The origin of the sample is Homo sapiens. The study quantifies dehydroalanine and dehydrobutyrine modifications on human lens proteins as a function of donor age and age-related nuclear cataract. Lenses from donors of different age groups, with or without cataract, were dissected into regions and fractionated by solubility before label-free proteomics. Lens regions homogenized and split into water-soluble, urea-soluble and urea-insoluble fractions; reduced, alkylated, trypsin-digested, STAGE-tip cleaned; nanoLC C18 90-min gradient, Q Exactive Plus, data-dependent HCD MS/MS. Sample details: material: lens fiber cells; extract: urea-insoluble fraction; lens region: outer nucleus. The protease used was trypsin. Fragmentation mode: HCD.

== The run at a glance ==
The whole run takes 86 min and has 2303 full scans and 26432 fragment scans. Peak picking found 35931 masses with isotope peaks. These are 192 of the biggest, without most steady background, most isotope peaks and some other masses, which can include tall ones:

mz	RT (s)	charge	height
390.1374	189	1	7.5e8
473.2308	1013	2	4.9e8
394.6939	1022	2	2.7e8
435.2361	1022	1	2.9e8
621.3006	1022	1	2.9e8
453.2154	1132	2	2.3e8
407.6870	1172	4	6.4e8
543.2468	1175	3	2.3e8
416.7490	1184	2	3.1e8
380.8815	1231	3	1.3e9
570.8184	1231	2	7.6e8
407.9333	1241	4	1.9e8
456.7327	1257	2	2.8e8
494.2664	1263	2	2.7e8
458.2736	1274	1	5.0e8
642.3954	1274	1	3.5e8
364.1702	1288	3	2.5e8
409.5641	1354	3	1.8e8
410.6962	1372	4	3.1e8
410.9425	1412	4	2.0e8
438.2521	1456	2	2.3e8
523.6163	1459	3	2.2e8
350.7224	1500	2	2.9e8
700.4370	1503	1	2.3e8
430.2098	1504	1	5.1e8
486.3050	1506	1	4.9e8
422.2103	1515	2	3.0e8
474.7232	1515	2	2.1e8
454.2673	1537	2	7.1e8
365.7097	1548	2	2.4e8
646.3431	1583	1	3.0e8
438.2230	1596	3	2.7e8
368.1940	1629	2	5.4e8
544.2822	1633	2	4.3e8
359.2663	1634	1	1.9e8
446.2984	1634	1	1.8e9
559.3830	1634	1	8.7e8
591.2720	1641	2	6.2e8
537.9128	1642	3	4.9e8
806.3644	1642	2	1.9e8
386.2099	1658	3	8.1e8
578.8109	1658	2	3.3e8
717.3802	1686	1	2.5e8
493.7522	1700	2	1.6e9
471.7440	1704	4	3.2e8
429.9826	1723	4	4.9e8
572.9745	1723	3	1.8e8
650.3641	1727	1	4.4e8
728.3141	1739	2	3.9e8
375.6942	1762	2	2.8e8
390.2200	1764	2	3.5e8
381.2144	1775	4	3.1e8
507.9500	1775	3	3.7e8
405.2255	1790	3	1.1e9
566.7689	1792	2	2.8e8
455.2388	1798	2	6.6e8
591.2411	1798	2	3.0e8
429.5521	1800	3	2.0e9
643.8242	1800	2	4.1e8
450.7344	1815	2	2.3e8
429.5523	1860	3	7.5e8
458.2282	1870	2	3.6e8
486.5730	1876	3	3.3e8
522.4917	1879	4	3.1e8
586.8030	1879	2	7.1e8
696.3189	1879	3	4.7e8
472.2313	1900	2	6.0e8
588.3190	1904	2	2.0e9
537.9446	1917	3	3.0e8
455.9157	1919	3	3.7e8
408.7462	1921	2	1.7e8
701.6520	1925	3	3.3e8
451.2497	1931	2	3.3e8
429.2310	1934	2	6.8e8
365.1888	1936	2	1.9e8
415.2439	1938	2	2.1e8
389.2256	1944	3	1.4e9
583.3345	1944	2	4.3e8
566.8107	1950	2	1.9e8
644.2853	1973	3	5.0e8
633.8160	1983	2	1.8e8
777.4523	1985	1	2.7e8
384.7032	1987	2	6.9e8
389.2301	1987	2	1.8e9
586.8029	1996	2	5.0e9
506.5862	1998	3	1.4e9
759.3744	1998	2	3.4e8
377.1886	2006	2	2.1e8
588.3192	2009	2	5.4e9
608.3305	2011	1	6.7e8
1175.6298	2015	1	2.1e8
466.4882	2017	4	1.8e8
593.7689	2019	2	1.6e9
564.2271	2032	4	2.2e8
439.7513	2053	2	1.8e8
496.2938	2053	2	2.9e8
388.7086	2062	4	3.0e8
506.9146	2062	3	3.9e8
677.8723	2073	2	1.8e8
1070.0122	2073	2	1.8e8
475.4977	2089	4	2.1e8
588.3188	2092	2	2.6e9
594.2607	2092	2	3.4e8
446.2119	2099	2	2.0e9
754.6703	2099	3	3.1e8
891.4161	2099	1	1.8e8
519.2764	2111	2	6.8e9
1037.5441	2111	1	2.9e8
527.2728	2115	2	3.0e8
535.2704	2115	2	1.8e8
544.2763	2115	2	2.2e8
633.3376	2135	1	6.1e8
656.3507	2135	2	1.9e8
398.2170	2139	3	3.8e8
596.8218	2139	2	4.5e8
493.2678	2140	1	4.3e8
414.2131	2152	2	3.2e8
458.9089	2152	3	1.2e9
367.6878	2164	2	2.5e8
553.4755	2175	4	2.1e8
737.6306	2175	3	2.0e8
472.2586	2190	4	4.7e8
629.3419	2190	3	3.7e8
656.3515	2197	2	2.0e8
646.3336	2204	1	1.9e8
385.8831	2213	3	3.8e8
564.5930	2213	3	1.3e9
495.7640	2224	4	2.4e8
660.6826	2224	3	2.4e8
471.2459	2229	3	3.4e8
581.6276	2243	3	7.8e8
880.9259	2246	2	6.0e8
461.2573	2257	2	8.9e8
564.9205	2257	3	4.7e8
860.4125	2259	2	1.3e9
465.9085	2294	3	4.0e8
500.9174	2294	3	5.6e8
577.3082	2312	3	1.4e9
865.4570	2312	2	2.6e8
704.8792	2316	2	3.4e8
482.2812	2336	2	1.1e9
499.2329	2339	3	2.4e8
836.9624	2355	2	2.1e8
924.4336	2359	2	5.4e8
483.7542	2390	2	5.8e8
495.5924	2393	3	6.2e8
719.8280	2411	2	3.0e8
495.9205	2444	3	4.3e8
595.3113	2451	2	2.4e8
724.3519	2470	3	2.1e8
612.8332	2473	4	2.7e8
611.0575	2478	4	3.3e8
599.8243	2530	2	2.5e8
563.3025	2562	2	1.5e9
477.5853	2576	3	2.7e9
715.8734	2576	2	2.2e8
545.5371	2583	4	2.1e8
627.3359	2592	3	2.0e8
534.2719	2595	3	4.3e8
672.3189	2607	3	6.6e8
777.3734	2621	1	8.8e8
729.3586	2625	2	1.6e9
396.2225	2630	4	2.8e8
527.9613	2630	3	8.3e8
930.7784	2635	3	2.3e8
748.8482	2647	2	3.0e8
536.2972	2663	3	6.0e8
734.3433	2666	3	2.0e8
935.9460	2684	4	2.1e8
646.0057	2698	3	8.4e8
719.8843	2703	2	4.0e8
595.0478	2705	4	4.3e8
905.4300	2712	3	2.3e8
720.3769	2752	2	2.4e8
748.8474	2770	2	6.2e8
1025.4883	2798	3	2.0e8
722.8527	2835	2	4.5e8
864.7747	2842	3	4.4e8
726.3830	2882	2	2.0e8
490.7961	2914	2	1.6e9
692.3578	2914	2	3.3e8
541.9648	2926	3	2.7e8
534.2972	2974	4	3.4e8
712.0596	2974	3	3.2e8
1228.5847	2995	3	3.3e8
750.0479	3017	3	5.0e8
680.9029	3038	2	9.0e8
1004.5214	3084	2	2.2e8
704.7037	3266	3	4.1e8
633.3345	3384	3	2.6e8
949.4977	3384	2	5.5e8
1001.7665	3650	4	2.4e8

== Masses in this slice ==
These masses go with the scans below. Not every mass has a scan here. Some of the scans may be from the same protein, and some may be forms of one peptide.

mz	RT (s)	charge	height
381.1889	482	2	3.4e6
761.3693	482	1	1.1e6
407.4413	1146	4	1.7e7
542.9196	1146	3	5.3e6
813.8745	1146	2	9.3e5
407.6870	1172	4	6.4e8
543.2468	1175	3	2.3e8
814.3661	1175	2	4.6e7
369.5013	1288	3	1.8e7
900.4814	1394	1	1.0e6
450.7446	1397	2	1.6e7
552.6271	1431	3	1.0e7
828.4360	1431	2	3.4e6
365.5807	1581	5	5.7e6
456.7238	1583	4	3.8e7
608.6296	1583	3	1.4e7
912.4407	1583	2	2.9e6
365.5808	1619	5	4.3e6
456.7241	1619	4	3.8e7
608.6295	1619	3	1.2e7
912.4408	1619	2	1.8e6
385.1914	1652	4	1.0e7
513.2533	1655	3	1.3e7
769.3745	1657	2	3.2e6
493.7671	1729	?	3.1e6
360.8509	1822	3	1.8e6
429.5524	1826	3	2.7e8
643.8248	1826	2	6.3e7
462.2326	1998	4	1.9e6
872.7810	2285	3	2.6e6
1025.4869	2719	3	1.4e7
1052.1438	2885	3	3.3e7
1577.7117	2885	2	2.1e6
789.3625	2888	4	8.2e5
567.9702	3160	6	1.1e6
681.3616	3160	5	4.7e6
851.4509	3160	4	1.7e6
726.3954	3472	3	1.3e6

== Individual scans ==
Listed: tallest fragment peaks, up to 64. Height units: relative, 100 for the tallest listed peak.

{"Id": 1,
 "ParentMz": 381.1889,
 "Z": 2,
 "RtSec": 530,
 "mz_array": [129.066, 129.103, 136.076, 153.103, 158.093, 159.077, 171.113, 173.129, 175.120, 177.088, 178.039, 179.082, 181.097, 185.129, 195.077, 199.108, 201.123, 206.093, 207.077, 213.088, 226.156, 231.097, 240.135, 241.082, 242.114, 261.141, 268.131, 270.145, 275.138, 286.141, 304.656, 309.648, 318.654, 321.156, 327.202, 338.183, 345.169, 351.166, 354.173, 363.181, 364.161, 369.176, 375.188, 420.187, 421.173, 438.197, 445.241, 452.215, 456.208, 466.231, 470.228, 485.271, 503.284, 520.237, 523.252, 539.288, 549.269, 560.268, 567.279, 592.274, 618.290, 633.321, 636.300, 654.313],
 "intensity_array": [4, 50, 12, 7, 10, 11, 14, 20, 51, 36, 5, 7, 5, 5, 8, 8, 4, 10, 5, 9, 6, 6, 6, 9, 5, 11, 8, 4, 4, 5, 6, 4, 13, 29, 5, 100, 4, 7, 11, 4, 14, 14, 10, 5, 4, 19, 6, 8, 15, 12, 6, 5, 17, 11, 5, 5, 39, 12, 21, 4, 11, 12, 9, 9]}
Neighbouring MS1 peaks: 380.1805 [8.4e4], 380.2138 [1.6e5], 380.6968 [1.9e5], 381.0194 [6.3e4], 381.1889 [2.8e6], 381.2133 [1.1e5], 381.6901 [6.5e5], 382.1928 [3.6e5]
Fragment assignments: y2 at 177.09; b5-H2O at 567.28; y5 at 503.28; b3-H2O at 369.18; b4-H2O at 466.23; y2-H2O at 159.08; y4 at 375.19; b6-H2O at 654.31; b2-H2O at 241.08; a2 at 231.10; y5-H2O at 485.27
Rank 1: EEKPTSA [probable, 95%]
Source protein: Alpha-crystallin A chain (CRYAA, P02489)

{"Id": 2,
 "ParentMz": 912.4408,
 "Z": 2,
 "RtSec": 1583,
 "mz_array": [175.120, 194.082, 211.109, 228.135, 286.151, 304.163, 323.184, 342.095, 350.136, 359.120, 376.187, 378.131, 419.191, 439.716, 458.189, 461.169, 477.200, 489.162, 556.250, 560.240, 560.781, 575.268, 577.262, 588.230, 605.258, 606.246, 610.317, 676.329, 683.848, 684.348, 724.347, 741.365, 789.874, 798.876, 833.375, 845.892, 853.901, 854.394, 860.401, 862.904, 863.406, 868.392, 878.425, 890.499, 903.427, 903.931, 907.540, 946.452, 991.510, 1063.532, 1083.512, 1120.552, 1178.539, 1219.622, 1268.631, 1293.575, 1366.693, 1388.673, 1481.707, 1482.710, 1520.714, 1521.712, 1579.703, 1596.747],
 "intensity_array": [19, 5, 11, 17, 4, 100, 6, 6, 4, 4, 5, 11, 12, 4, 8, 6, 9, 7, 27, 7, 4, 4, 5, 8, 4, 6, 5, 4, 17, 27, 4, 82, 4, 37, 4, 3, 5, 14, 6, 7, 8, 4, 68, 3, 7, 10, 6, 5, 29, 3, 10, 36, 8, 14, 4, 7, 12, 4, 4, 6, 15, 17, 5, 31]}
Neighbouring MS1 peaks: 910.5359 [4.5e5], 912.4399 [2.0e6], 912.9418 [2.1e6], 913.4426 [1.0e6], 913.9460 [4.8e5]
Fragment assignments: y2 at 304.16; y6 at 741.37; y7 at 878.43; y13++ at 798.88; y9 at 1120.55; y13 at 1596.75; y8 at 991.51; y4 at 556.25; y5 at 684.35; y1 at 175.12; b2 at 228.14; y11++ at 683.85; b13 isotope at 1521.71; b13 at 1520.71; y14-NH3++ at 854.39; y10 at 1219.62; y3 at 419.19; y11 at 1366.69; b2-NH3 at 211.11; int(DDF) at 378.13; precursor-NH3++ at 903.93; b9 at 1083.51; int(DDFV) at 477.20; b5-NH3 at 588.23; y14++ isotope at 863.41; b4 at 458.19; y14++ at 862.90; precursor-H2O++ at 903.43; y12 isotope at 1482.71; int(HGK) at 323.18; b8 at 946.45; y14-H2O++ at 853.90; a5 at 577.26; y10++ at 610.32; int(FVE) at 376.19; y12 at 1481.71; int(QDD) at 359.12; b12-NH3 at 1388.67; b11 at 1268.63; y9++ at 560.78; b5 at 605.26; y13-H2O++ at 789.87; y7++ at 439.72; b7 at 833.38; y2-H2O at 286.15
Rank 1: VQDDFVEIHGKHN[Deamidated]ER [secure, 99%]
Source protein: Alpha-crystallin A chain (CRYAA, P02489)

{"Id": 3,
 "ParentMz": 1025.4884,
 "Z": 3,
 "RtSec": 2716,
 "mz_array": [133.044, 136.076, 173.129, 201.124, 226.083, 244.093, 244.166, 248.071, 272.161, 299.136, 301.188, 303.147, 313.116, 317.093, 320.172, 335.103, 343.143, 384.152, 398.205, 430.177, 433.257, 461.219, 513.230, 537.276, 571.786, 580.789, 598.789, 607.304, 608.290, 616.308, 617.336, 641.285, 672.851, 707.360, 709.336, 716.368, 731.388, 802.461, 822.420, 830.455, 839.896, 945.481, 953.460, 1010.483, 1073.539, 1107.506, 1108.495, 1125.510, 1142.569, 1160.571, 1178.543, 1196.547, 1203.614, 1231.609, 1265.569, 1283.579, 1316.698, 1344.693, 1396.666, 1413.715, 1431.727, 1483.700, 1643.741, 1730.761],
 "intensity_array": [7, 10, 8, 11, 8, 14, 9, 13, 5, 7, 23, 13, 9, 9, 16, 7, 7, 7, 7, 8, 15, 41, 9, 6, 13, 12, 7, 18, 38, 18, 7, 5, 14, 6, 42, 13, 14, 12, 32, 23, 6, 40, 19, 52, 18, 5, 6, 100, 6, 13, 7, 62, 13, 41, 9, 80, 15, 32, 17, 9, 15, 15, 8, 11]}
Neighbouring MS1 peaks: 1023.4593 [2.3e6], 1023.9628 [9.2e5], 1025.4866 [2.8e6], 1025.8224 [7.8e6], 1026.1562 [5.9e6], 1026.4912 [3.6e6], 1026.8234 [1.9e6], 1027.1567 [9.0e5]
Fragment assignments: y10 at 1125.51; y12 at 1283.58; y11 at 1196.55; y9 at 1010.48; y6 at 709.34; y4 at 461.22; b11 at 1231.61; b8 at 945.48; y5 at 608.29; b12 at 1344.69; y7 at 822.42; y3 at 301.19; b7 at 830.46; y8 at 953.46; b11++ at 616.31; b9 at 1073.54; b11-H2O++ at 607.30; y13 at 1396.67; b2 at 320.17; b3 at 433.26; b13 at 1431.73; a12 at 1316.70; y14 at 1483.70; int(DQ) at 244.09; b12++ at 672.85; b6 at 731.39; b10-H2O++ at 571.79; int(SC[Carbamidomethyl]) at 248.07; b10 at 1160.57; b2-NH3 at 303.15; b13++ at 716.37; a11 at 1203.61; a7 at 802.46; b10++ at 580.79; int(LS) at 201.12; y16 at 1730.76; imm(Y) at 136.08; y12-H2O at 1265.57; int(SC[Carbamidomethyl]S-H2O) at 317.09; b13-H2O at 1413.72; y2 at 244.17; int(PSNVD) at 513.23; y15 at 1643.74; int(LS-CO) at 173.13; imm(C(cam)) at 133.04; int(PSN) at 299.14; y11-H2O at 1178.54; int(PSNV) at 398.21; int(SC[Carbamidomethyl]S) at 335.10; b9++ at 537.28; b15++ at 839.90; b10-H2O at 1142.57; b13-H2O++ at 707.36; y10-H2O at 1107.51; int(SAL) at 272.16
Rank 1: YRLPSNVDQSALSC[Carbamidomethyl]SLSADGMLTFC[Carbamidomethyl]GPK [secure, 99%]
Source protein: Alpha-crystallin A chain (CRYAA, P02489)

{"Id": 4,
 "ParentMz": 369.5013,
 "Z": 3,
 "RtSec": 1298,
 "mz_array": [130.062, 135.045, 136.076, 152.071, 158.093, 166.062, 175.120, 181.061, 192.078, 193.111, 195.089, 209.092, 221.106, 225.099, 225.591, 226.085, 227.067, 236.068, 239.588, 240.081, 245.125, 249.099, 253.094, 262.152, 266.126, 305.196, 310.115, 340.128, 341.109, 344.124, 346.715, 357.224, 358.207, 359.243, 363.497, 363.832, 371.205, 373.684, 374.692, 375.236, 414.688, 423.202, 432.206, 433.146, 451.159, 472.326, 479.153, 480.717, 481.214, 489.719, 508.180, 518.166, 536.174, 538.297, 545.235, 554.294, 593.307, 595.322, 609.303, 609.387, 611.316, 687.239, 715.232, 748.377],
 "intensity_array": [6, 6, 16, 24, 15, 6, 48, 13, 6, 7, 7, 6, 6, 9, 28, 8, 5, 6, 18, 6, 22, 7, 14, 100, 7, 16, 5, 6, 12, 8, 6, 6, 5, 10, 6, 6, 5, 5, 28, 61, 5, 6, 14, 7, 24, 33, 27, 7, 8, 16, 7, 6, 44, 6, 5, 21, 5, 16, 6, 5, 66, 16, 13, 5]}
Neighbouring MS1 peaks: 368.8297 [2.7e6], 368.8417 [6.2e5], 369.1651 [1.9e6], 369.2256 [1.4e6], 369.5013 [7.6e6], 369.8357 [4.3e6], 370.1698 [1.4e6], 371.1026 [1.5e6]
Fragment assignments: none
Rank 1: none found

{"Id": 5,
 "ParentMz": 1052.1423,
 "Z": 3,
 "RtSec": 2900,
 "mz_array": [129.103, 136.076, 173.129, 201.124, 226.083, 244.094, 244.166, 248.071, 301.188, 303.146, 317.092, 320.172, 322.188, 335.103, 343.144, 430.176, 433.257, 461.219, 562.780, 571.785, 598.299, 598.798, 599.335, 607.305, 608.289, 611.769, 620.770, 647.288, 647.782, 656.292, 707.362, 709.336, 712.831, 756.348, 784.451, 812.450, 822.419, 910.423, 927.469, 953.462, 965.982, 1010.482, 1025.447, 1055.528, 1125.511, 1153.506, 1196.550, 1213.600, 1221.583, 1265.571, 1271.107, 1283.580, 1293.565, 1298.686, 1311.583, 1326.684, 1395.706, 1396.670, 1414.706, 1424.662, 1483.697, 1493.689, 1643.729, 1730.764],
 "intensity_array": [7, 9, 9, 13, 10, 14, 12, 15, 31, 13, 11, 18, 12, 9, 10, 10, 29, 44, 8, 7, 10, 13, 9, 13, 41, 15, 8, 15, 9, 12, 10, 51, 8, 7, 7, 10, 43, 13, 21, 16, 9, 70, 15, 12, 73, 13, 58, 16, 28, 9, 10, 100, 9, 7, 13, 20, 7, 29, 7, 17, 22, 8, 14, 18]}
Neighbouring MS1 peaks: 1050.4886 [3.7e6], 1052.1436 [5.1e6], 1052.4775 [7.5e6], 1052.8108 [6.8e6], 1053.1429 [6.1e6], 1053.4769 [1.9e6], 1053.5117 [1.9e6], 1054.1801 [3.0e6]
Compared with scan 3, this peptide measures about 79.96 Da heavier. Recurring here: scan 3's y9, y10, y11, y12, y13, y14, y15 and y16. Moved by the same mass, divided by the ion's charge: scan 3's b7 to 910.42, b8 to 1025.45, b9 to 1153.51, b10++ to 620.77, b11 to 1311.58.
Fragment assignments: y12 at 1283.58; y10 at 1125.51; y9 at 1010.48; y11 at 1196.55; y6 at 709.34; y4 at 461.22; y7 at 822.42; y5 at 608.29; y3 at 301.19; y13 at 1396.67; b3 at 433.26; y14 at 1483.70; b8-H3PO4 at 927.47; b12-H3PO4 at 1326.68; y16 at 1730.76; b2 at 320.17; b12 at 1424.66; b11-H3PO4 at 1213.60; y8 at 953.46; b10-H2O++ at 611.77; int(SC[Carbamidomethyl]) at 248.07; b8 at 1025.45; b11-H2O++ at 647.29; int(DQ) at 244.09; y15 at 1643.73; b9 at 1153.51; int(LS) at 201.12; b2-NH3 at 303.15; b7 at 910.42; b11-H3PO4++ at 607.31; b11 at 1311.58; b9-H3PO4 at 1055.53; y2 at 244.17; b11++ at 656.29; int(SC[Carbamidomethyl]S-H2O) at 317.09; b13-H3PO4++ at 707.36; b7-H3PO4 at 812.45; b11-NH3++ at 647.78; imm(Y) at 136.08; y12-H2O at 1265.57; b11-H2O at 1293.57; int(LS-CO) at 173.13; b5-H3PO4 at 599.34; int(SC[Carbamidomethyl]S) at 335.10; b10++ at 620.77; b12++ at 712.83; b13-H2O at 1493.69; y1-H2O at 129.10; b13++ at 756.35; b10-H3PO4++ at 571.79
Rank 1: YRLPS[Phospho]NVDQSALSC[Carbamidomethyl]SLSADGMLTFC[Carbamidomethyl]GPK [secure, 98%]
Source protein: Alpha-crystallin A chain (CRYAA, P02489)

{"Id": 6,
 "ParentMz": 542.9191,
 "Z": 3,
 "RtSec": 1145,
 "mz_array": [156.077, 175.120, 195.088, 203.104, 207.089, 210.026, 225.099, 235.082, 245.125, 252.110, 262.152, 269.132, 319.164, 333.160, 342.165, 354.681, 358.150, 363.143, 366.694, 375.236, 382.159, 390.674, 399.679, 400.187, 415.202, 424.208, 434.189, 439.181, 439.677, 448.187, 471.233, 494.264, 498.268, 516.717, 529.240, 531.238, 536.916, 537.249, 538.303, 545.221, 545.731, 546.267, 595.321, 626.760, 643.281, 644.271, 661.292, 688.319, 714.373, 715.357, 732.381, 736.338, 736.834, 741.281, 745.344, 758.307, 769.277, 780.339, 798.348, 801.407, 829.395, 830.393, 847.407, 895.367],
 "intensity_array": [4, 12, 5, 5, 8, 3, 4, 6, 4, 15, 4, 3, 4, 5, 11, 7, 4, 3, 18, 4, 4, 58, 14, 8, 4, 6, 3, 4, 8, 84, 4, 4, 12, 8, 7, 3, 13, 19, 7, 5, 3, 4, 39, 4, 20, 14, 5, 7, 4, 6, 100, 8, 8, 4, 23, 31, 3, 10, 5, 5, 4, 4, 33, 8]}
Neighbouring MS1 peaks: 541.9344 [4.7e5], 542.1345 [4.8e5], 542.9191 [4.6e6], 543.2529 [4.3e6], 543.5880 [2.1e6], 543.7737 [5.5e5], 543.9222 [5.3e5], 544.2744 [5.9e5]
Fragment assignments: y6 at 732.38; b7++ at 448.19; b6++ at 390.67; y5 at 595.32; y7 at 847.41; y12++ at 745.34; b4 at 537.25; y6++ at 366.69; b2 at 252.11; precursor-H2O+++ at 536.92; y1 at 175.12; b6 at 780.34; b8++ at 516.72; b7 at 895.37; b7-NH3++ at 439.68; y12-NH3++ at 736.83; y12-H2O++ at 736.34; int(ERQD) at 529.24; y4 at 538.30; y11++ at 688.32; y7++ at 424.21; y6-NH3 at 715.36; b2-NH3 at 235.08; b5++ at 333.16; int(HG) at 195.09; b7-H2O++ at 439.18; y2 at 262.15; y7-H2O++ at 415.20; int(HGY) at 358.15; b6-NH3++ at 382.16; int(HGYI) at 471.23; y2-NH3 at 245.13; y3 at 375.24; b10++ at 626.76; y7-H2O at 829.40; y6-H2O at 714.37; b3-H2O at 363.14; b4++ at 269.13
Rank 1: HNERQDDHGYISR [secure, 99%]
Source protein: Alpha-crystallin A chain (CRYAA, P02489)

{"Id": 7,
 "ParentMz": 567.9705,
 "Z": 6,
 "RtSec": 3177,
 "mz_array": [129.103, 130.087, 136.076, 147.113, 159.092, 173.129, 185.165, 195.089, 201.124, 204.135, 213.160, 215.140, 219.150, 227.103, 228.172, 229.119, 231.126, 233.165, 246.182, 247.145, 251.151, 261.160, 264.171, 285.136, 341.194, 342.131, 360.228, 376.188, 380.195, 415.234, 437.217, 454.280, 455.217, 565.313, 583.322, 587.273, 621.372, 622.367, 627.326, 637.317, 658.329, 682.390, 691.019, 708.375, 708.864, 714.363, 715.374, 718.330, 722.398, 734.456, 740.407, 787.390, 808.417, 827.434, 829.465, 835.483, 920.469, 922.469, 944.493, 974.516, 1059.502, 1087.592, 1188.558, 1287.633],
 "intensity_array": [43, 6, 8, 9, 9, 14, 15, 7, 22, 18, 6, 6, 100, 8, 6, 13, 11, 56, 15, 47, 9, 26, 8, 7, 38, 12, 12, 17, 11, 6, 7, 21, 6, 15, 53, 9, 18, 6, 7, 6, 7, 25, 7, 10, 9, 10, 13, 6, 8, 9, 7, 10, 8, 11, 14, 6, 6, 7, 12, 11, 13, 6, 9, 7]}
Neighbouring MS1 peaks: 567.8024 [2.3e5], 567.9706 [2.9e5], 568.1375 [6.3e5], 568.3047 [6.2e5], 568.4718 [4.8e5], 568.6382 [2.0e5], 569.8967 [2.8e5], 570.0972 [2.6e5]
Fragment assignments: a2 at 219.15; int(IF-CO) at 233.17; y5 at 583.32; b2 at 247.15; y1-H2O at 129.10; y3 at 341.19; int(IF) at 261.16; y6 at 682.39; int(TV) at 201.12; y4 at 454.28; y2 at 204.14; int(FLD) at 376.19; int(VI-CO) at 185.17; y5-H2O at 565.31; int(TV-CO) at 173.13; y7 at 829.47; int(LD) at 229.12; y9 at 1059.50; b3 at 360.23; y8 at 944.49; int(PED) at 342.13; int(EIH) at 380.20; y12++ at 708.38; int(IH) at 251.15; y10 at 1188.56; y1 at 147.11; int(PE) at 227.10; y14++ at 808.42; int(HF) at 285.14; y16++ at 922.47; y17+++ at 658.33; int(HG) at 195.09; y11 at 1287.63; int(EIHG) at 437.22; int(LT) at 215.14; y7++ at 415.23; int(VK) at 228.17; y1-NH3 at 130.09; int(PEDL) at 455.22; int(VI) at 213.16
Rank 1: FVIFLDVKHFSPEDLTVKVQ[Deamidated]DDFVEIHGK [secure, 98%]
Source protein: Alpha-crystallin A chain (CRYAA, P02489)

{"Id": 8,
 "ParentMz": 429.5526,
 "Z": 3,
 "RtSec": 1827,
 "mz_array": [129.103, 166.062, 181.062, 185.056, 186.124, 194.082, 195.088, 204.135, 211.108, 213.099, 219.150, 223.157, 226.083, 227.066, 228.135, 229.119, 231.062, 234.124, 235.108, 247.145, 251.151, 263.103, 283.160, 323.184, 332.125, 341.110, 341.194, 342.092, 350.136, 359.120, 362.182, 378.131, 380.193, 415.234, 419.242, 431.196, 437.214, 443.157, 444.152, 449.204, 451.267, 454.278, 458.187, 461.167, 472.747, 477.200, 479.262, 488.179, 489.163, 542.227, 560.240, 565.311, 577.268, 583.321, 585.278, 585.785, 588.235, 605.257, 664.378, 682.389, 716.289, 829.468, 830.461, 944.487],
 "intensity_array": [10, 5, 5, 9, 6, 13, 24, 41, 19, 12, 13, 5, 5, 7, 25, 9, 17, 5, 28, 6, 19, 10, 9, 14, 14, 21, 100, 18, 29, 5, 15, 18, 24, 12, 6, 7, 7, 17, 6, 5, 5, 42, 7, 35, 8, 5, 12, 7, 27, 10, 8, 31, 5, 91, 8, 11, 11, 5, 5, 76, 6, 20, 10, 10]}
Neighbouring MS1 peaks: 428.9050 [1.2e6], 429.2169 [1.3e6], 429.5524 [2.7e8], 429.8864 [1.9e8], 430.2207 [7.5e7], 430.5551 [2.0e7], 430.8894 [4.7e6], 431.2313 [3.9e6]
Against scan 2, this peptide measures about 537.23 Da lighter. The peaks in common include scan 2's b2, b4 and b5. Shifted by that mass: that scan's y6 to 204.14 (y2 here), y7 to 341.19 (y3 here), y8 to 454.28 (y4 here), y9 to 583.32 (y5 here), y10 to 682.39 (y6 here).
Fragment assignments: y3 at 341.19; y5 at 583.32; y6 at 682.39; y4 at 454.28; y2 at 204.14; y5-H2O at 565.31; int(DF-CO) at 235.11; b2 at 228.14; int(EIH) at 380.19; int(HG) at 195.09; int(IH) at 251.15; b2-NH3 at 211.11; int(DDF) at 378.13; int(DD) at 231.06; int(EIH-H2O) at 362.18; y3-H2O at 323.18; int(FV-CO) at 219.15; y7++ at 415.23; int(VEIH) at 479.26; b5-NH3 at 588.24; y10-H2O++ isotope at 585.79; y8 at 944.49; y1-H2O at 129.10; int(DF) at 263.10; y5-H2O++ at 283.16; int(VE) at 229.12; y10-H2O++ at 585.28; y8++ at 472.75; b4 at 458.19; int(EIHG) at 437.21; int(FV) at 247.15; y2-H2O at 186.12; int(DDFV) at 477.20; y6-H2O at 664.38; int(QDD) at 359.12; int(IH-CO) at 223.16; b5 at 605.26
Rank 1: VQDDFVEIHGK [secure, 99%]
Source protein: Alpha-crystallin A chain (CRYAA, P02489)

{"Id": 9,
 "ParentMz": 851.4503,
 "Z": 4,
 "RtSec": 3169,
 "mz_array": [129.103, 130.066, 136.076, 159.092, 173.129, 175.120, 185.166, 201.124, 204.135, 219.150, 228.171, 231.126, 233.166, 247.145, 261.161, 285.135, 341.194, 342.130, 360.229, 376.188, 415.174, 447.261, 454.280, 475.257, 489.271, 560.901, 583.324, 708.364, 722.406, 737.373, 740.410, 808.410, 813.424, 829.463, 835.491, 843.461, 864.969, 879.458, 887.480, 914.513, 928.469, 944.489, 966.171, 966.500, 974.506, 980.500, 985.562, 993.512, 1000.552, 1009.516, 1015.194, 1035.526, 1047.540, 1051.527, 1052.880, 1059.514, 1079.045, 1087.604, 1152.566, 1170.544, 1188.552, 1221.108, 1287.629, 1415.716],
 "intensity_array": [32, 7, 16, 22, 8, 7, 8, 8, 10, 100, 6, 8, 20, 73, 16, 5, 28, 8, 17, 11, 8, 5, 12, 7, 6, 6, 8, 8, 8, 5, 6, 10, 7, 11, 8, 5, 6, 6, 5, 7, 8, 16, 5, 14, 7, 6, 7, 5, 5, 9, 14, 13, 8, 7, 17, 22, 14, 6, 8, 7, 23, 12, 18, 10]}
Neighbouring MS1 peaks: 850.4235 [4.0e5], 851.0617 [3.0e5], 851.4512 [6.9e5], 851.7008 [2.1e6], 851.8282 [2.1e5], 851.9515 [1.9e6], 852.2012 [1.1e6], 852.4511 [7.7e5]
The same neutral mass as scan 7, in a different charge state and at about the same time. Shared peaks include that scan's y5, y7, y8, y9, y10, y11, y12++ and y14++.
Fragment assignments: a2 at 219.15; b2 at 247.15; y1-H2O at 129.10; y3 at 341.19; y10 at 1188.55; y9 at 1059.51; int(IF-CO) at 233.17; y11 at 1287.63; b3 at 360.23; y27+++ at 1052.88; y8 at 944.49; int(IF) at 261.16; y26+++ at 1015.19; y25+++ isotope at 966.50; y19++ at 1079.05; y18++ at 1035.53; y21++ at 1221.11; y4 at 454.28; int(FLD) at 376.19; y7 at 829.46; y2 at 204.14; y12 at 1415.72; y14++ at 808.41; y5 at 583.32; y24+++ at 928.47; int(PED) at 342.13; int(TV) at 201.12; y12++ at 708.36; int(TV-CO) at 173.13; y20++ at 1152.57; y10-H2O at 1170.54; int(FLDV) at 475.26; y15++ at 864.97; int(VK) at 228.17; int(IFLD) at 489.27; y25+++ at 966.17; int(HF) at 285.14
Rank 1: FVIFLDVKHFSPEDLTVKVQ[Deamidated]DDFVEIHGK [secure, 99%]
Source protein: Alpha-crystallin A chain (CRYAA, P02489)

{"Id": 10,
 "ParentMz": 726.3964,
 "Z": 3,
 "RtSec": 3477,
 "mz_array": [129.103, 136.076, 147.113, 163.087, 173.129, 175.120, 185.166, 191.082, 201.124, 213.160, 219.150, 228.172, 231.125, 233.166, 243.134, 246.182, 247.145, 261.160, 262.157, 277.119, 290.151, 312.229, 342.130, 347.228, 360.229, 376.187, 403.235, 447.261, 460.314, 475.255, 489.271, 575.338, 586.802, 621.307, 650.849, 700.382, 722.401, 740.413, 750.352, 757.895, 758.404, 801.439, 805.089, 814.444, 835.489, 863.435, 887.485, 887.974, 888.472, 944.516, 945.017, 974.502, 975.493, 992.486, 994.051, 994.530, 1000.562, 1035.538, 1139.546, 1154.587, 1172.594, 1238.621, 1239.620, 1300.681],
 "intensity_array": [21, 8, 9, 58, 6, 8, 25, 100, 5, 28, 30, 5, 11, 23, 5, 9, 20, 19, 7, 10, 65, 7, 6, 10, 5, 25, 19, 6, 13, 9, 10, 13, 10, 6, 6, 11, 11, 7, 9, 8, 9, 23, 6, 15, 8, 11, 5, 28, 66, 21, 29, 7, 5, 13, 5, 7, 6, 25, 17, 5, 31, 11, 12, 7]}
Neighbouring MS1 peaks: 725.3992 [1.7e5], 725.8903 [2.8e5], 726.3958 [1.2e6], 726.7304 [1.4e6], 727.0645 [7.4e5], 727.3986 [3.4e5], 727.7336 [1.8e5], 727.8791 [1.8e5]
Fragment assignments: b1 at 191.08; y8 at 888.47; b2 at 290.15; a1 at 163.09; y10 at 1172.59; y16++ isotope at 945.02; int(VI) at 213.16; y15++ at 887.97; int(VI-CO) at 185.17; y9 at 1035.54; int(FLD) at 376.19; int(IF-CO) at 233.17; y7 at 801.44; y16++ at 944.52; y1-H2O at 129.10; int(IF) at 261.16; b3 at 403.24; y14++ at 814.44; y5 at 575.34; y4 at 460.31; y12++ at 700.38; y10++ at 586.80; int(IFLD) at 489.27; y3 at 347.23; y2 at 246.18; y1 at 147.11; y13++ isotope at 758.40; int(FLDV) at 475.26; y13++ at 757.90; y11 at 1300.68; a2 at 262.16; y11++ at 650.85; int(PED) at 342.13; int(TV-CO) at 173.13; int(TV) at 201.12; y17++ at 994.05; int(VIF) at 360.23; y10-H2O at 1154.59; y2-H2O at 228.17
Rank 1: [Carbamyl]-FVIFLDVKHFSPEDLTVK [probable, 85%]
Source protein: Alpha-crystallin A chain (CRYAA, P02489)

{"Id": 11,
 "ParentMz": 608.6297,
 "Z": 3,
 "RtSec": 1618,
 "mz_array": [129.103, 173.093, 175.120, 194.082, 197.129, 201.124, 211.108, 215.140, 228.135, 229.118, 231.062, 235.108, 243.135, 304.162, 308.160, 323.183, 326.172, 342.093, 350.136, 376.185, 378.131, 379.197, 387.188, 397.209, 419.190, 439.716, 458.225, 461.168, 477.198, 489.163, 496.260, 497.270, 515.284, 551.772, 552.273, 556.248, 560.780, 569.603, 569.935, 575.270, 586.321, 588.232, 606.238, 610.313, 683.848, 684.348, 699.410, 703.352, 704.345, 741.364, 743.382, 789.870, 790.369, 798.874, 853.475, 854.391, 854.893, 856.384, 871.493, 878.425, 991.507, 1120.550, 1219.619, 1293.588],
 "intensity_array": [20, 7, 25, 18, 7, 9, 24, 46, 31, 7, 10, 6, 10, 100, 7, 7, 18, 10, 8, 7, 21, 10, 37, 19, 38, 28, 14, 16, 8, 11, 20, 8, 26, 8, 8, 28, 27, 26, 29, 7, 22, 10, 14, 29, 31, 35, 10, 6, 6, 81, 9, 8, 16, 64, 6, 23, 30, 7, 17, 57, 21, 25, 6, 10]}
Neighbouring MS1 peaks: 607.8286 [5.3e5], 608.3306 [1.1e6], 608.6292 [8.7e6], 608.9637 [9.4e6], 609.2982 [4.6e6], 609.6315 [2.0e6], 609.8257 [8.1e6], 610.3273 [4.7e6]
The same neutral mass as scan 2, at another charge. Recurring here: that scan's y7++, y8, y9, y9++, y10, y10++, y11++ and y13++.
Fragment assignments: y2 at 304.16; y6 at 741.36; y13++ at 798.87; y7 at 878.43; int(EI-CO) at 215.14; y3 at 419.19; y5 at 684.35; y11++ at 683.85; b2 at 228.14; y14-NH3++ isotope at 854.89; y10++ at 610.31; y7++ at 439.72; y4 at 556.25; y9++ at 560.78; y1 at 175.12; y9 at 1120.55; b2-NH3 at 211.11; y14-NH3++ at 854.39; int(DDF) at 378.13; y8 at 991.51; y8++ at 496.26; y13-NH3++ at 790.37; b5-NH3 at 588.23; int(DD) at 231.06; int(EI) at 243.14; int(VE-CO) at 201.12; y9-H2O++ isotope at 552.27; int(DDFV) at 477.20; y13-H2O++ at 789.87; y9-H2O++ at 551.77; int(VE) at 229.12; int(HGK) at 323.18; int(FVE) at 376.19; b12++ at 703.35; y10 at 1219.62
Rank 1: VQDDFVEIHGKHN[Deamidated]ER [secure, 99%]
Source protein: Alpha-crystallin A chain (CRYAA, P02489)

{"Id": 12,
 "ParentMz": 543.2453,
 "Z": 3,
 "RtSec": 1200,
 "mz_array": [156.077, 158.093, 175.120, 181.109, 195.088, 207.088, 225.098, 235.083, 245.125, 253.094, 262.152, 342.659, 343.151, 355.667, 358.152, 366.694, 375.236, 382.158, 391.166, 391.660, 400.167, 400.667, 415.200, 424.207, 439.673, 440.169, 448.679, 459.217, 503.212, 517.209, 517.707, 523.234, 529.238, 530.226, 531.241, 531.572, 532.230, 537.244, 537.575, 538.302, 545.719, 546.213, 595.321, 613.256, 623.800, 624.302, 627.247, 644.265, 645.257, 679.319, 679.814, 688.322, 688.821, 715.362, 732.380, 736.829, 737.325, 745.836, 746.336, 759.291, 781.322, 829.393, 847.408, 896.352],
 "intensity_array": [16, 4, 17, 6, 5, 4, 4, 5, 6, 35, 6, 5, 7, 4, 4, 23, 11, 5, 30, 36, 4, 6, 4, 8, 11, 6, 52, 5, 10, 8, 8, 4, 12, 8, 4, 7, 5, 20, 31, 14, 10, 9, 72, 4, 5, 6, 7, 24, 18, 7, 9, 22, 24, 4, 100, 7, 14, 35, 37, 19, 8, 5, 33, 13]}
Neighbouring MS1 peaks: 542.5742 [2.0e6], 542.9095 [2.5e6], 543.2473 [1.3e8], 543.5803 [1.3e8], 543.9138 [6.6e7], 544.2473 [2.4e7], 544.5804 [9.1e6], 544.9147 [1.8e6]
Compared with scan 6, the neutral mass is about 0.98 Da heavier. The peaks in common include that scan's y3, y4, y5, y6, y6++, y7, y7++ and y11++. Moved by the same mass, divided by the ion's charge: that scan's b2 to 253.09, b6 to 781.32, b6++ to 391.17, b7 to 896.35, b7++ to 448.68.
Fragment assignments: y6 at 732.38; y5 at 595.32; b7++ at 448.68; y12++ isotope at 746.34; y12++ at 745.84; b2 at 253.09; y7 at 847.41; precursor-NH3+++ at 537.58; b6++ at 391.17; y11++ isotope at 688.82; y6++ at 366.69; y11++ at 688.32; precursor-H2O+++ at 537.24; y1 at 175.12; y4 at 538.30; y12-NH3++ at 737.33; b7 at 896.35; int(N[Deamidated]ERQ) at 529.24; b7-H2O++ at 439.67; y3 at 375.24; b9++ at 545.72; y11-NH3++ at 679.81; b6 at 781.32; y7++ at 424.21; b8++ isotope at 517.71; b8++ at 517.21; b10++ at 627.25; y12-H2O++ at 736.83; y11-H2O++ at 679.32; y10++ isotope at 624.30; y2 at 262.15; y2-NH3 at 245.13; b7-NH3++ at 440.17; y11+++ at 459.22; b6-H2O++ at 382.16; y10++ at 623.80; y7-H2O at 829.39; int(HG) at 195.09; b2-H2O at 235.08; y1-NH3 at 158.09; a2 at 225.10; int(HGY) at 358.15; y7-H2O++ at 415.20
Rank 1: HN[Deamidated]ERQDDHGYISR [secure, 98%]
Source protein: Alpha-crystallin A chain (CRYAA, P02489)

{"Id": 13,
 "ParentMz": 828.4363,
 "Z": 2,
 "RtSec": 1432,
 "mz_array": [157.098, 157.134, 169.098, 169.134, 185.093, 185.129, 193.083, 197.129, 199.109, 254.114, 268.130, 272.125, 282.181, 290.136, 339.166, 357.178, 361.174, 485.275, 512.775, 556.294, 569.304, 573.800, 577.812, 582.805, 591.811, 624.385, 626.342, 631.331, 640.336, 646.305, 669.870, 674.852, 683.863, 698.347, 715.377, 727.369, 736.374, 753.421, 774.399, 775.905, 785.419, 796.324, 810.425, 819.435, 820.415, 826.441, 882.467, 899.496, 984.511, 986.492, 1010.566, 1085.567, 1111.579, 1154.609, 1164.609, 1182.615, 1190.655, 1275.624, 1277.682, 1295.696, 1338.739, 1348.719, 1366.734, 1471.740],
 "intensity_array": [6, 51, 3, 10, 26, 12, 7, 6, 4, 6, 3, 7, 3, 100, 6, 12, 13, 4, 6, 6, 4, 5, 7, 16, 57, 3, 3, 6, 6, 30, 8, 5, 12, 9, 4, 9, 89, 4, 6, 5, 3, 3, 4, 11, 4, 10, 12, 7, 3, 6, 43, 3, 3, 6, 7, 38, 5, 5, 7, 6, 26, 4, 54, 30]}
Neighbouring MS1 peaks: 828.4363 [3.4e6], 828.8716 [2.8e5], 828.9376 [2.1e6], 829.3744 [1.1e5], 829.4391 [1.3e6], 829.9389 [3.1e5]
Fragment assignments: y3 at 290.14; y14++ at 736.37; b13 at 1366.73; a2 at 157.13; b9 at 1010.57; y14 at 1471.74; y7 at 646.31; int(PS) at 185.09; a13 at 1338.74; y4 at 361.17; b13++ at 683.86; b2 at 185.13; int(PTSA) at 357.18; b8 at 882.47; precursor-H2O++ at 819.44; int(PV-CO) at 169.13; int(PVSREE) at 698.35; y14-H2O++ at 727.37; y2 at 193.08; y3-H2O at 272.13; b12-H2O at 1277.68; int(PV) at 197.13; b12 at 1295.70; int(PS-CO) at 157.10; y8 at 774.40; y12 at 1275.62; b11-H2O at 1190.66; b15++ at 775.91; b7 at 753.42; int(PVSRE) at 569.30; b13-H2O at 1348.72; int(PT) at 199.11; int(AP) at 169.10; b3 at 282.18; b6 at 624.39
Rank 1: AIPVSREEKPTSAPSS [secure, 99%]
Source protein: Alpha-crystallin A chain (CRYAA, P02489)

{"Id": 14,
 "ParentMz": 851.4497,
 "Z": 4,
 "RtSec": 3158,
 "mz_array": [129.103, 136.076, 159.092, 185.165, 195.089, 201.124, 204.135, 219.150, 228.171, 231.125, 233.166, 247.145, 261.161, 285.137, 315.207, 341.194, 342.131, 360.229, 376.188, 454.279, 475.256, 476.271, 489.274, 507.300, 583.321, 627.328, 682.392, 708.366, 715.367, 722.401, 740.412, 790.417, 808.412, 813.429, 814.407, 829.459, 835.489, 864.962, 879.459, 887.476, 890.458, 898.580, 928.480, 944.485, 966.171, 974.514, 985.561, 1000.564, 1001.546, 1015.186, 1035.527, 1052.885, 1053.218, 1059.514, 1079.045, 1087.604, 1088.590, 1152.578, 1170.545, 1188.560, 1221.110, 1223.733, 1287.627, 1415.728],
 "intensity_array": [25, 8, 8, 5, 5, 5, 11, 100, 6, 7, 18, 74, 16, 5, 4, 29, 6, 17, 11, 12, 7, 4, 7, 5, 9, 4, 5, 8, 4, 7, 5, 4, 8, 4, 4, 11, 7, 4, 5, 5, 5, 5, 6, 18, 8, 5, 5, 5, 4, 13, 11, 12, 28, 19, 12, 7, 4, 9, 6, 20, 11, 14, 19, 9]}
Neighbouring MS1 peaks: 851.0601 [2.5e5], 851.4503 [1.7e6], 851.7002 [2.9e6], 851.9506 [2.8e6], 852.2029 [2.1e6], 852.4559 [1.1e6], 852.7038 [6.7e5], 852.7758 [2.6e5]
The same precursor as scan 9 and at about the same time. The peaks in common include that scan's y18++, y19++, y20++, y21++, y24+++, y25+++, y26+++ and y27+++.
Fragment assignments: a2 at 219.15; b2 at 247.15; y3 at 341.19; y27+++ isotope at 1053.22; y1-H2O at 129.10; y10 at 1188.56; y9 at 1059.51; y11 at 1287.63; int(IF-CO) at 233.17; y8 at 944.49; b3 at 360.23; int(IF) at 261.16; y26+++ at 1015.19; y4 at 454.28; y19++ at 1079.05; y27+++ at 1052.89; y18++ at 1035.53; y21++ at 1221.11; y2 at 204.14; y7 at 829.46; int(FLD) at 376.19; y12 at 1415.73; y5 at 583.32; y20++ at 1152.58; y12++ at 708.37; y25+++ at 966.17; int(FLDV) at 475.26; int(IFLD) at 489.27; int(VK) at 228.17; y24+++ at 928.48; y10-H2O at 1170.55; int(PED) at 342.13; int(TV) at 201.12; int(HF) at 285.14; y6 at 682.39; int(HG) at 195.09; b4 at 507.30; y15++ at 864.96; y21+++ at 814.41
Rank 1: FVIFLDVKHFSPEDLTVKVQ[Deamidated]DDFVEIHGK [secure, 99%]
Source protein: Alpha-crystallin A chain (CRYAA, P02489)

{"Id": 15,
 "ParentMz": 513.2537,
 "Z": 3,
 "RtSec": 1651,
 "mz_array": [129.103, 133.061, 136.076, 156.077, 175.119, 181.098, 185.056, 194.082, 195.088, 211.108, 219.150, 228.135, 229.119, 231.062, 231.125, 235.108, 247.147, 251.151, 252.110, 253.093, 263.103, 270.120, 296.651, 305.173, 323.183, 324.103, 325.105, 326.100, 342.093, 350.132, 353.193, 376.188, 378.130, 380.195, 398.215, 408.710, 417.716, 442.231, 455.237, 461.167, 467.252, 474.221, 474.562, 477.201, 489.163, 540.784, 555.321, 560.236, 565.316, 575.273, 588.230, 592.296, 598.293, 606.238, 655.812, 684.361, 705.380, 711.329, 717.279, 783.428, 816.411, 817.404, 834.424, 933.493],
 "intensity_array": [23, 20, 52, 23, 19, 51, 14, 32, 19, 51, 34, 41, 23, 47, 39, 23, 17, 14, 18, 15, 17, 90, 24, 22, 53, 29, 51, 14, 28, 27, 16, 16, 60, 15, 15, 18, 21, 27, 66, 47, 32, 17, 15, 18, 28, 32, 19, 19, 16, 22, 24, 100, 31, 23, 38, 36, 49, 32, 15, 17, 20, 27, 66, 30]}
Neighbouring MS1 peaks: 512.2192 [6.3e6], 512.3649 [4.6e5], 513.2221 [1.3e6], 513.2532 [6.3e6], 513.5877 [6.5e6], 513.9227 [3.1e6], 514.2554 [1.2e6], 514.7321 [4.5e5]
Against scan 8, the neutral mass is about 251.10 Da heavier. Recurring here: that scan's b2. Shifted by that mass: scan 8's y2 to 455.24 (y4 here), y3 to 592.30 (y5 here), y4 to 705.38 (y6 here), y5 to 834.42 (y7 here), y6 to 933.49 (y8 here).
Fragment assignments: y5 at 592.30; y2 at 270.12; y4 at 455.24; y7 at 834.42; int(DDF) at 378.13; int(HGK) at 323.18; b2-NH3 at 211.11; y6 at 705.38; int(DD) at 231.06; b2 at 228.14; y11++ at 655.81; int(FV-CO) at 219.15; y8++ at 467.25; y12-NH3++ at 711.33; y9++ at 540.78; y10++ at 598.29; y8 at 933.49; y7-NH3 at 817.40; y5++ at 296.65; b5-NH3 at 588.23; int(DF-CO) at 235.11; int(VE) at 229.12; y5-NH3 at 575.27; y7++ at 417.72; y1 at 133.06; y7-H2O at 816.41; int(HG) at 195.09; y7-H2O++ at 408.71; y2-H2O at 252.11; int(DDFV) at 477.20; int(FV) at 247.15; int(DF) at 263.10; int(FVE) at 376.19; y6++ at 353.19; int(EIH) at 380.20; y3 at 398.22; y2-NH3 at 253.09; int(IH) at 251.15
Rank 1: VQDDFVEIHGKHN [secure, 99%]
Source protein: Alpha-crystallin A chain (CRYAA, P02489)

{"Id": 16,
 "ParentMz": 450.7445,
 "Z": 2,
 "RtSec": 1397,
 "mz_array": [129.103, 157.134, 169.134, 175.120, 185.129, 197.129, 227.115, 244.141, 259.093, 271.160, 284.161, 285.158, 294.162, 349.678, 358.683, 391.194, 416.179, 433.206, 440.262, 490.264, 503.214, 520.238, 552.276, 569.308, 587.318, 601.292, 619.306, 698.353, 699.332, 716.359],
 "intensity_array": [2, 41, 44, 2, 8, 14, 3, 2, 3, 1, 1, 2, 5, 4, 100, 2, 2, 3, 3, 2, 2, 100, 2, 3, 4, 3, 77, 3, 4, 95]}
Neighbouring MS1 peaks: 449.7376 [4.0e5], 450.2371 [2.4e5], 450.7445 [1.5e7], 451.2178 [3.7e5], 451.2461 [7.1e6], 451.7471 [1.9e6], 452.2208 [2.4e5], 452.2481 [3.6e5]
Against scan 13, the neutral mass is about 755.38 Da lighter. Recurring here: that scan's b2. Shifted by that mass, divided by the ion's charge: that scan's y12 to 520.24 (y4 here), y14 to 716.36 (y6 here), y14++ to 358.68 (y6++ here).
Fragment assignments: y6++ at 358.68; y4 at 520.24; y6 at 716.36; y5 at 619.31; int(PV-CO) at 169.13; a2 at 157.13; int(PV) at 197.13; b2 at 185.13; y6-NH3 at 699.33; y6-H2O++ at 349.68; y2-H2O at 259.09; y5-H2O at 601.29; int(PVSRE) at 569.31; int(PVSR) at 440.26; y3 at 433.21; y6-H2O at 698.35; y4-NH3 at 503.21; y3-NH3 at 416.18; int(SR) at 244.14; int(PVS) at 284.16
Rank 1: AIPVSREE [secure, 99%]
Source protein: Alpha-crystallin A chain (CRYAA, P02489)

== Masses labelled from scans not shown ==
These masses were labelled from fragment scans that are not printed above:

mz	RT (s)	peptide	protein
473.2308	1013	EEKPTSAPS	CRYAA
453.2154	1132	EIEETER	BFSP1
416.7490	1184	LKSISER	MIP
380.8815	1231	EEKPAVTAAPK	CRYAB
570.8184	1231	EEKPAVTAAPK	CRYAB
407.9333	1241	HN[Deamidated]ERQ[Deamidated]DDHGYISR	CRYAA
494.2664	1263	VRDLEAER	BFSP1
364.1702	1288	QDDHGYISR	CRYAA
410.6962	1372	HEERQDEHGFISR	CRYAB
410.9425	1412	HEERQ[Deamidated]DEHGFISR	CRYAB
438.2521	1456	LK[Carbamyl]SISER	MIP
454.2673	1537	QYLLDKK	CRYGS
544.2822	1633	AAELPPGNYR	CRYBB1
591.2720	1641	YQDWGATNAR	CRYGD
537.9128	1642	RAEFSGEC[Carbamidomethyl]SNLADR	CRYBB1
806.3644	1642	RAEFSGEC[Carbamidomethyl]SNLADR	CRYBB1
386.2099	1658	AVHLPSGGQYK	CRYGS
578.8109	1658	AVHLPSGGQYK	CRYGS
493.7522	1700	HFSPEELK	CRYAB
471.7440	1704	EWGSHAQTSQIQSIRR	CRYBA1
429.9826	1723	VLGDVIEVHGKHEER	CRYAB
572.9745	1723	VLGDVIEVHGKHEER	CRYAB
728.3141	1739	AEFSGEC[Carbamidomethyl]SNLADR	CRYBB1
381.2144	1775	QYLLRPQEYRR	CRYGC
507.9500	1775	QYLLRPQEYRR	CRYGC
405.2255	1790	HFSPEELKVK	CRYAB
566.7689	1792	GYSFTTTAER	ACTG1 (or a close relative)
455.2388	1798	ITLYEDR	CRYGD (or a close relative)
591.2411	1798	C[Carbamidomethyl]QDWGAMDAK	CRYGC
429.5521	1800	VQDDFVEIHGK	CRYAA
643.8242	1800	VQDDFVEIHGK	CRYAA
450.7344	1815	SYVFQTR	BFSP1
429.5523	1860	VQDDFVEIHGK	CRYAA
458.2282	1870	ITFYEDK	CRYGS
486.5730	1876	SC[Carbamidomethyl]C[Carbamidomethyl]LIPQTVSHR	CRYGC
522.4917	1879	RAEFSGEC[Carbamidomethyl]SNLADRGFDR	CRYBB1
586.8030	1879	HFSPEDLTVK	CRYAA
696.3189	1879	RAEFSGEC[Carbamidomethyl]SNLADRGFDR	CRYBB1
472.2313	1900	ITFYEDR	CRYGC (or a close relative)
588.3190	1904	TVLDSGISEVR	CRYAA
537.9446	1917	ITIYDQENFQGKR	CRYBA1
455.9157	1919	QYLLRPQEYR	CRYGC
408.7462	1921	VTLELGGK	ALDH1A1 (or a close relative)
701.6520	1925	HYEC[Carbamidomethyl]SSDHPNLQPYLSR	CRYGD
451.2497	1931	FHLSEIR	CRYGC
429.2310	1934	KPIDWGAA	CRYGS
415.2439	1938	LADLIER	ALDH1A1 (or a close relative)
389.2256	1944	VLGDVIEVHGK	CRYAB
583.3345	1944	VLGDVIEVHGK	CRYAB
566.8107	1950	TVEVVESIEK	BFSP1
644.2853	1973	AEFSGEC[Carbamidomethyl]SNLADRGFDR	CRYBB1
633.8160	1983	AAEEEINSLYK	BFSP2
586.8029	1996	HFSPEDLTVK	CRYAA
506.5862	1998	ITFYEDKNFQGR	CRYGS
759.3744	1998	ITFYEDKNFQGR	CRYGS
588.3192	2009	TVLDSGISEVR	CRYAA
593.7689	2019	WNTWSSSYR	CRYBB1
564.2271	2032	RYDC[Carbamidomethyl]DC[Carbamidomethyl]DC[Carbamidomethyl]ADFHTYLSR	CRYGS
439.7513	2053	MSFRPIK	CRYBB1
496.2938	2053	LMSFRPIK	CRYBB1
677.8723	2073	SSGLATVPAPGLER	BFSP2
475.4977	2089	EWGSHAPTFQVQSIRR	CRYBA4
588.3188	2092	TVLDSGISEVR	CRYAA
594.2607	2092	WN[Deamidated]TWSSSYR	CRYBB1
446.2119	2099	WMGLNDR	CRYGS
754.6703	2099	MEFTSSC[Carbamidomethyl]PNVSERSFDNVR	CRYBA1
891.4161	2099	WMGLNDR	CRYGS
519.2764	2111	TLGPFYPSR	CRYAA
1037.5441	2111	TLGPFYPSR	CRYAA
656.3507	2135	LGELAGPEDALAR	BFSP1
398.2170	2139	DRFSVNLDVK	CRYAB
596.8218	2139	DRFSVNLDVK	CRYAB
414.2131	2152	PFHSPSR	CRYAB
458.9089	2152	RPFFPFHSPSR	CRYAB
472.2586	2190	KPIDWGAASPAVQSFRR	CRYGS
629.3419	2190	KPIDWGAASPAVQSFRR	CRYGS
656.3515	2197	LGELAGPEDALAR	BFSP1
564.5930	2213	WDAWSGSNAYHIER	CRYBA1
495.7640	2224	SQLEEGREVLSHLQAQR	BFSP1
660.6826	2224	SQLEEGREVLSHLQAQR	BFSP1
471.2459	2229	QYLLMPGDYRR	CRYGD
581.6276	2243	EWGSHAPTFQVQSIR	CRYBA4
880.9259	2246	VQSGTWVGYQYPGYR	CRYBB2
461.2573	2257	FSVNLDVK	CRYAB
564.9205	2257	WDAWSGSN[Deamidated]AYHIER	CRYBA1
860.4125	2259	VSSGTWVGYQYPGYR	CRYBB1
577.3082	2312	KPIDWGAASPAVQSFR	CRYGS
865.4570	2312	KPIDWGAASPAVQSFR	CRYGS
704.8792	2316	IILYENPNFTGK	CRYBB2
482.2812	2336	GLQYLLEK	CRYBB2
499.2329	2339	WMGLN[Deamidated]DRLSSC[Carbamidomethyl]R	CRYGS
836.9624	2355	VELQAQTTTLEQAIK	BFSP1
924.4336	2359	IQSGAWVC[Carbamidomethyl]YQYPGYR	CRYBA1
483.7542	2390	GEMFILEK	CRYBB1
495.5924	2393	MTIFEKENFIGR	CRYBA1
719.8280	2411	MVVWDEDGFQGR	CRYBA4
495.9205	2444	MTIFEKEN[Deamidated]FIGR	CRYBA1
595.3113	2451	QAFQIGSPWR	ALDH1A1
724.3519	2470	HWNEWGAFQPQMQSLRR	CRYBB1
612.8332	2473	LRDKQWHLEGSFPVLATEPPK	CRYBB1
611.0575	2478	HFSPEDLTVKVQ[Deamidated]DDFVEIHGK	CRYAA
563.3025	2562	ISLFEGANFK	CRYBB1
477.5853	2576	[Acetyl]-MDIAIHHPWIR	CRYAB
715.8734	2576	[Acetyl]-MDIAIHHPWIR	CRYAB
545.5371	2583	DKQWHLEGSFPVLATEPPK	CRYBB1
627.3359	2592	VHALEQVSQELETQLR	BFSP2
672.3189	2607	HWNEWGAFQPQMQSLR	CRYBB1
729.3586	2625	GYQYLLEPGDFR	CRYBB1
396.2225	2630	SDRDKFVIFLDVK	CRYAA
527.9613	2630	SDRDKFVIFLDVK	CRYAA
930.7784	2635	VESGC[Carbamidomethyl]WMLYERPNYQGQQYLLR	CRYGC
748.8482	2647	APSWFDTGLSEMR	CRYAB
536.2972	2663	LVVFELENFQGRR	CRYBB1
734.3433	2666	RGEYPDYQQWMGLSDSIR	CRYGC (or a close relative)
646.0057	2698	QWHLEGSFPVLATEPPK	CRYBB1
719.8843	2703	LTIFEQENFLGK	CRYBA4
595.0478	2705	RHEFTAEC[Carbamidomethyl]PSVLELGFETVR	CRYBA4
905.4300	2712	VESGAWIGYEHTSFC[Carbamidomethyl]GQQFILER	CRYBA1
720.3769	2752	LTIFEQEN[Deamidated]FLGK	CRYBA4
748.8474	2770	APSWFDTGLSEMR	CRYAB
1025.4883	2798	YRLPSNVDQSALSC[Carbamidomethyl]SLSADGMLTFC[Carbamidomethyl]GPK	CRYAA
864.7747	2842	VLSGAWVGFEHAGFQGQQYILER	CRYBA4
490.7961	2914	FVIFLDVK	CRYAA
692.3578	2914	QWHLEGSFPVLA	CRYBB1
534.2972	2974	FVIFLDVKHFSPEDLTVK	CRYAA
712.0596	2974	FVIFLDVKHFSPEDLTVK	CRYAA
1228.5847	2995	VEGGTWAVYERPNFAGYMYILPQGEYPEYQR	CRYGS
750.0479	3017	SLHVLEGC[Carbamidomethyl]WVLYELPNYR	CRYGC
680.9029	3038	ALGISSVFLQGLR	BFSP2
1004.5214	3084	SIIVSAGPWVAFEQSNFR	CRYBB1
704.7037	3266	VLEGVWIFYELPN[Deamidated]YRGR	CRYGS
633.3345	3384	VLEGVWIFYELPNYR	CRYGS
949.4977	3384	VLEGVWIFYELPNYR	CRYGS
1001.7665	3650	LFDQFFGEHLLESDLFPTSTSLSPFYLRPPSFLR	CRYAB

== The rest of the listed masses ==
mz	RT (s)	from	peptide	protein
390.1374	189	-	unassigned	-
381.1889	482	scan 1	EEKPTSA	CRYAA
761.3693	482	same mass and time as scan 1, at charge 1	EEKPTSA	CRYAA
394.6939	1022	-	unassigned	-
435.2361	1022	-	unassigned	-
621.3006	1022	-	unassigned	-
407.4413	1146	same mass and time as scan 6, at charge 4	HNERQDDHGYISR	CRYAA
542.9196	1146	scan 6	HNERQDDHGYISR	CRYAA
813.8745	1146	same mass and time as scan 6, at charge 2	HNERQDDHGYISR	CRYAA
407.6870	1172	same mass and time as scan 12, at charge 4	HN[Deamidated]ERQDDHGYISR	CRYAA
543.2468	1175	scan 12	HN[Deamidated]ERQDDHGYISR	CRYAA
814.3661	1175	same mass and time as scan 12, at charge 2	HN[Deamidated]ERQDDHGYISR	CRYAA
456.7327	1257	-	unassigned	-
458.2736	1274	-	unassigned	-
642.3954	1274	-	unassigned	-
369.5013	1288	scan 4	unassigned	-
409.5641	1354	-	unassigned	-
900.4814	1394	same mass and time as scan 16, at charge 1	AIPVSREE	CRYAA
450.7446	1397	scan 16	AIPVSREE	CRYAA
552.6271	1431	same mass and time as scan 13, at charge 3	AIPVSREEKPTSAPSS	CRYAA
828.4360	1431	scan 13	AIPVSREEKPTSAPSS	CRYAA
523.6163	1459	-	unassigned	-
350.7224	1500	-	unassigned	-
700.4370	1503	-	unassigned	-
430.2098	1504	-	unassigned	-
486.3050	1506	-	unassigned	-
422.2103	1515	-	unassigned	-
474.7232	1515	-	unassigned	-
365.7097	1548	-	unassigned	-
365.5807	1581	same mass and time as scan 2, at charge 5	VQDDFVEIHGKHN[Deamidated]ER	CRYAA
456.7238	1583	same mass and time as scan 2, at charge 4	VQDDFVEIHGKHN[Deamidated]ER	CRYAA
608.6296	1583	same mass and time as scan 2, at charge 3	VQDDFVEIHGKHN[Deamidated]ER	CRYAA
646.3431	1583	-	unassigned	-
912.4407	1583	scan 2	VQDDFVEIHGKHN[Deamidated]ER	CRYAA
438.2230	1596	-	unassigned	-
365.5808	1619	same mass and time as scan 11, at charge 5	VQDDFVEIHGKHN[Deamidated]ER	CRYAA
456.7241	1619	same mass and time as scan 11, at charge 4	VQDDFVEIHGKHN[Deamidated]ER	CRYAA
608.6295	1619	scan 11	VQDDFVEIHGKHN[Deamidated]ER	CRYAA
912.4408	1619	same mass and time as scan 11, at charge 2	VQDDFVEIHGKHN[Deamidated]ER	CRYAA
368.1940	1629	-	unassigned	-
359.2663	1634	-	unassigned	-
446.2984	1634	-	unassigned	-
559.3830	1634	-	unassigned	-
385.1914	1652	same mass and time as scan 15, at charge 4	VQDDFVEIHGKHN	CRYAA
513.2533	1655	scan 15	VQDDFVEIHGKHN	CRYAA
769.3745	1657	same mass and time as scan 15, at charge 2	VQDDFVEIHGKHN	CRYAA
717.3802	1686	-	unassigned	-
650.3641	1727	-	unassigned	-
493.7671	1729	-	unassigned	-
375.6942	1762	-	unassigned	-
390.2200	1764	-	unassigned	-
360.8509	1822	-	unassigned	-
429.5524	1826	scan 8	VQDDFVEIHGK	CRYAA
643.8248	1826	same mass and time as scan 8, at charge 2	VQDDFVEIHGK	CRYAA
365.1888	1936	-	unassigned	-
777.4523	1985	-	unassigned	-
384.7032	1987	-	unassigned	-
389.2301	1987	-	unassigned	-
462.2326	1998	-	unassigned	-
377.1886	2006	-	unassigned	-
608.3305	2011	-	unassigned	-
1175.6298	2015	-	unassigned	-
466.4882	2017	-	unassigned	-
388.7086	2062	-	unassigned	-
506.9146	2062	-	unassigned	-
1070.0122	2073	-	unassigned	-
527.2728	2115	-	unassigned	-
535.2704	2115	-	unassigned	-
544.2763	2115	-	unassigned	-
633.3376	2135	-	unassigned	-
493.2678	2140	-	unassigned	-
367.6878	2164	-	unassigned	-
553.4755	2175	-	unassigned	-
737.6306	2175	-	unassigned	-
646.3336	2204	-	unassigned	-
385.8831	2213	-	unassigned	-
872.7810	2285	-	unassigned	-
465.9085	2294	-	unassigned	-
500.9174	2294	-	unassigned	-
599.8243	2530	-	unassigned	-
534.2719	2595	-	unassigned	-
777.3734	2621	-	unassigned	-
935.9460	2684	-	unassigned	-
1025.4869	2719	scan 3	YRLPSNVDQSALSC[Carbamidomethyl]SLSADGMLTFC[Carbamidomethyl]GPK	CRYAA
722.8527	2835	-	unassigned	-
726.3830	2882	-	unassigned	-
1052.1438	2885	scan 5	YRLPS[Phospho]NVDQSALSC[Carbamidomethyl]SLSADGMLTFC[Carbamidomethyl]GPK	CRYAA
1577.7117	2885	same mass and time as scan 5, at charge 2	YRLPS[Phospho]NVDQSALSC[Carbamidomethyl]SLSADGMLTFC[Carbamidomethyl]GPK	CRYAA
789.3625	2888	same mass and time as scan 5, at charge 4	YRLPS[Phospho]NVDQSALSC[Carbamidomethyl]SLSADGMLTFC[Carbamidomethyl]GPK	CRYAA
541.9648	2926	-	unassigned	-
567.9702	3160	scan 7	FVIFLDVKHFSPEDLTVKVQ[Deamidated]DDFVEIHGK	CRYAA
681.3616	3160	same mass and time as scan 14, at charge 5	FVIFLDVKHFSPEDLTVKVQ[Deamidated]DDFVEIHGK	CRYAA
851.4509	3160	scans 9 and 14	FVIFLDVKHFSPEDLTVKVQ[Deamidated]DDFVEIHGK	CRYAA
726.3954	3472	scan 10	[Carbamyl]-FVIFLDVKHFSPEDLTVK	CRYAA

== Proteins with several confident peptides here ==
- Scans 1, 2, 3, 5, 6, 7, 8, 9, 10, 11, 12, 13, 14, 15 and 16: 10 peptides of Alpha-crystallin A chain (CRYAA, P02489). These scans cover residues 71-112, 118-145 and 158-173 of its 173 residues.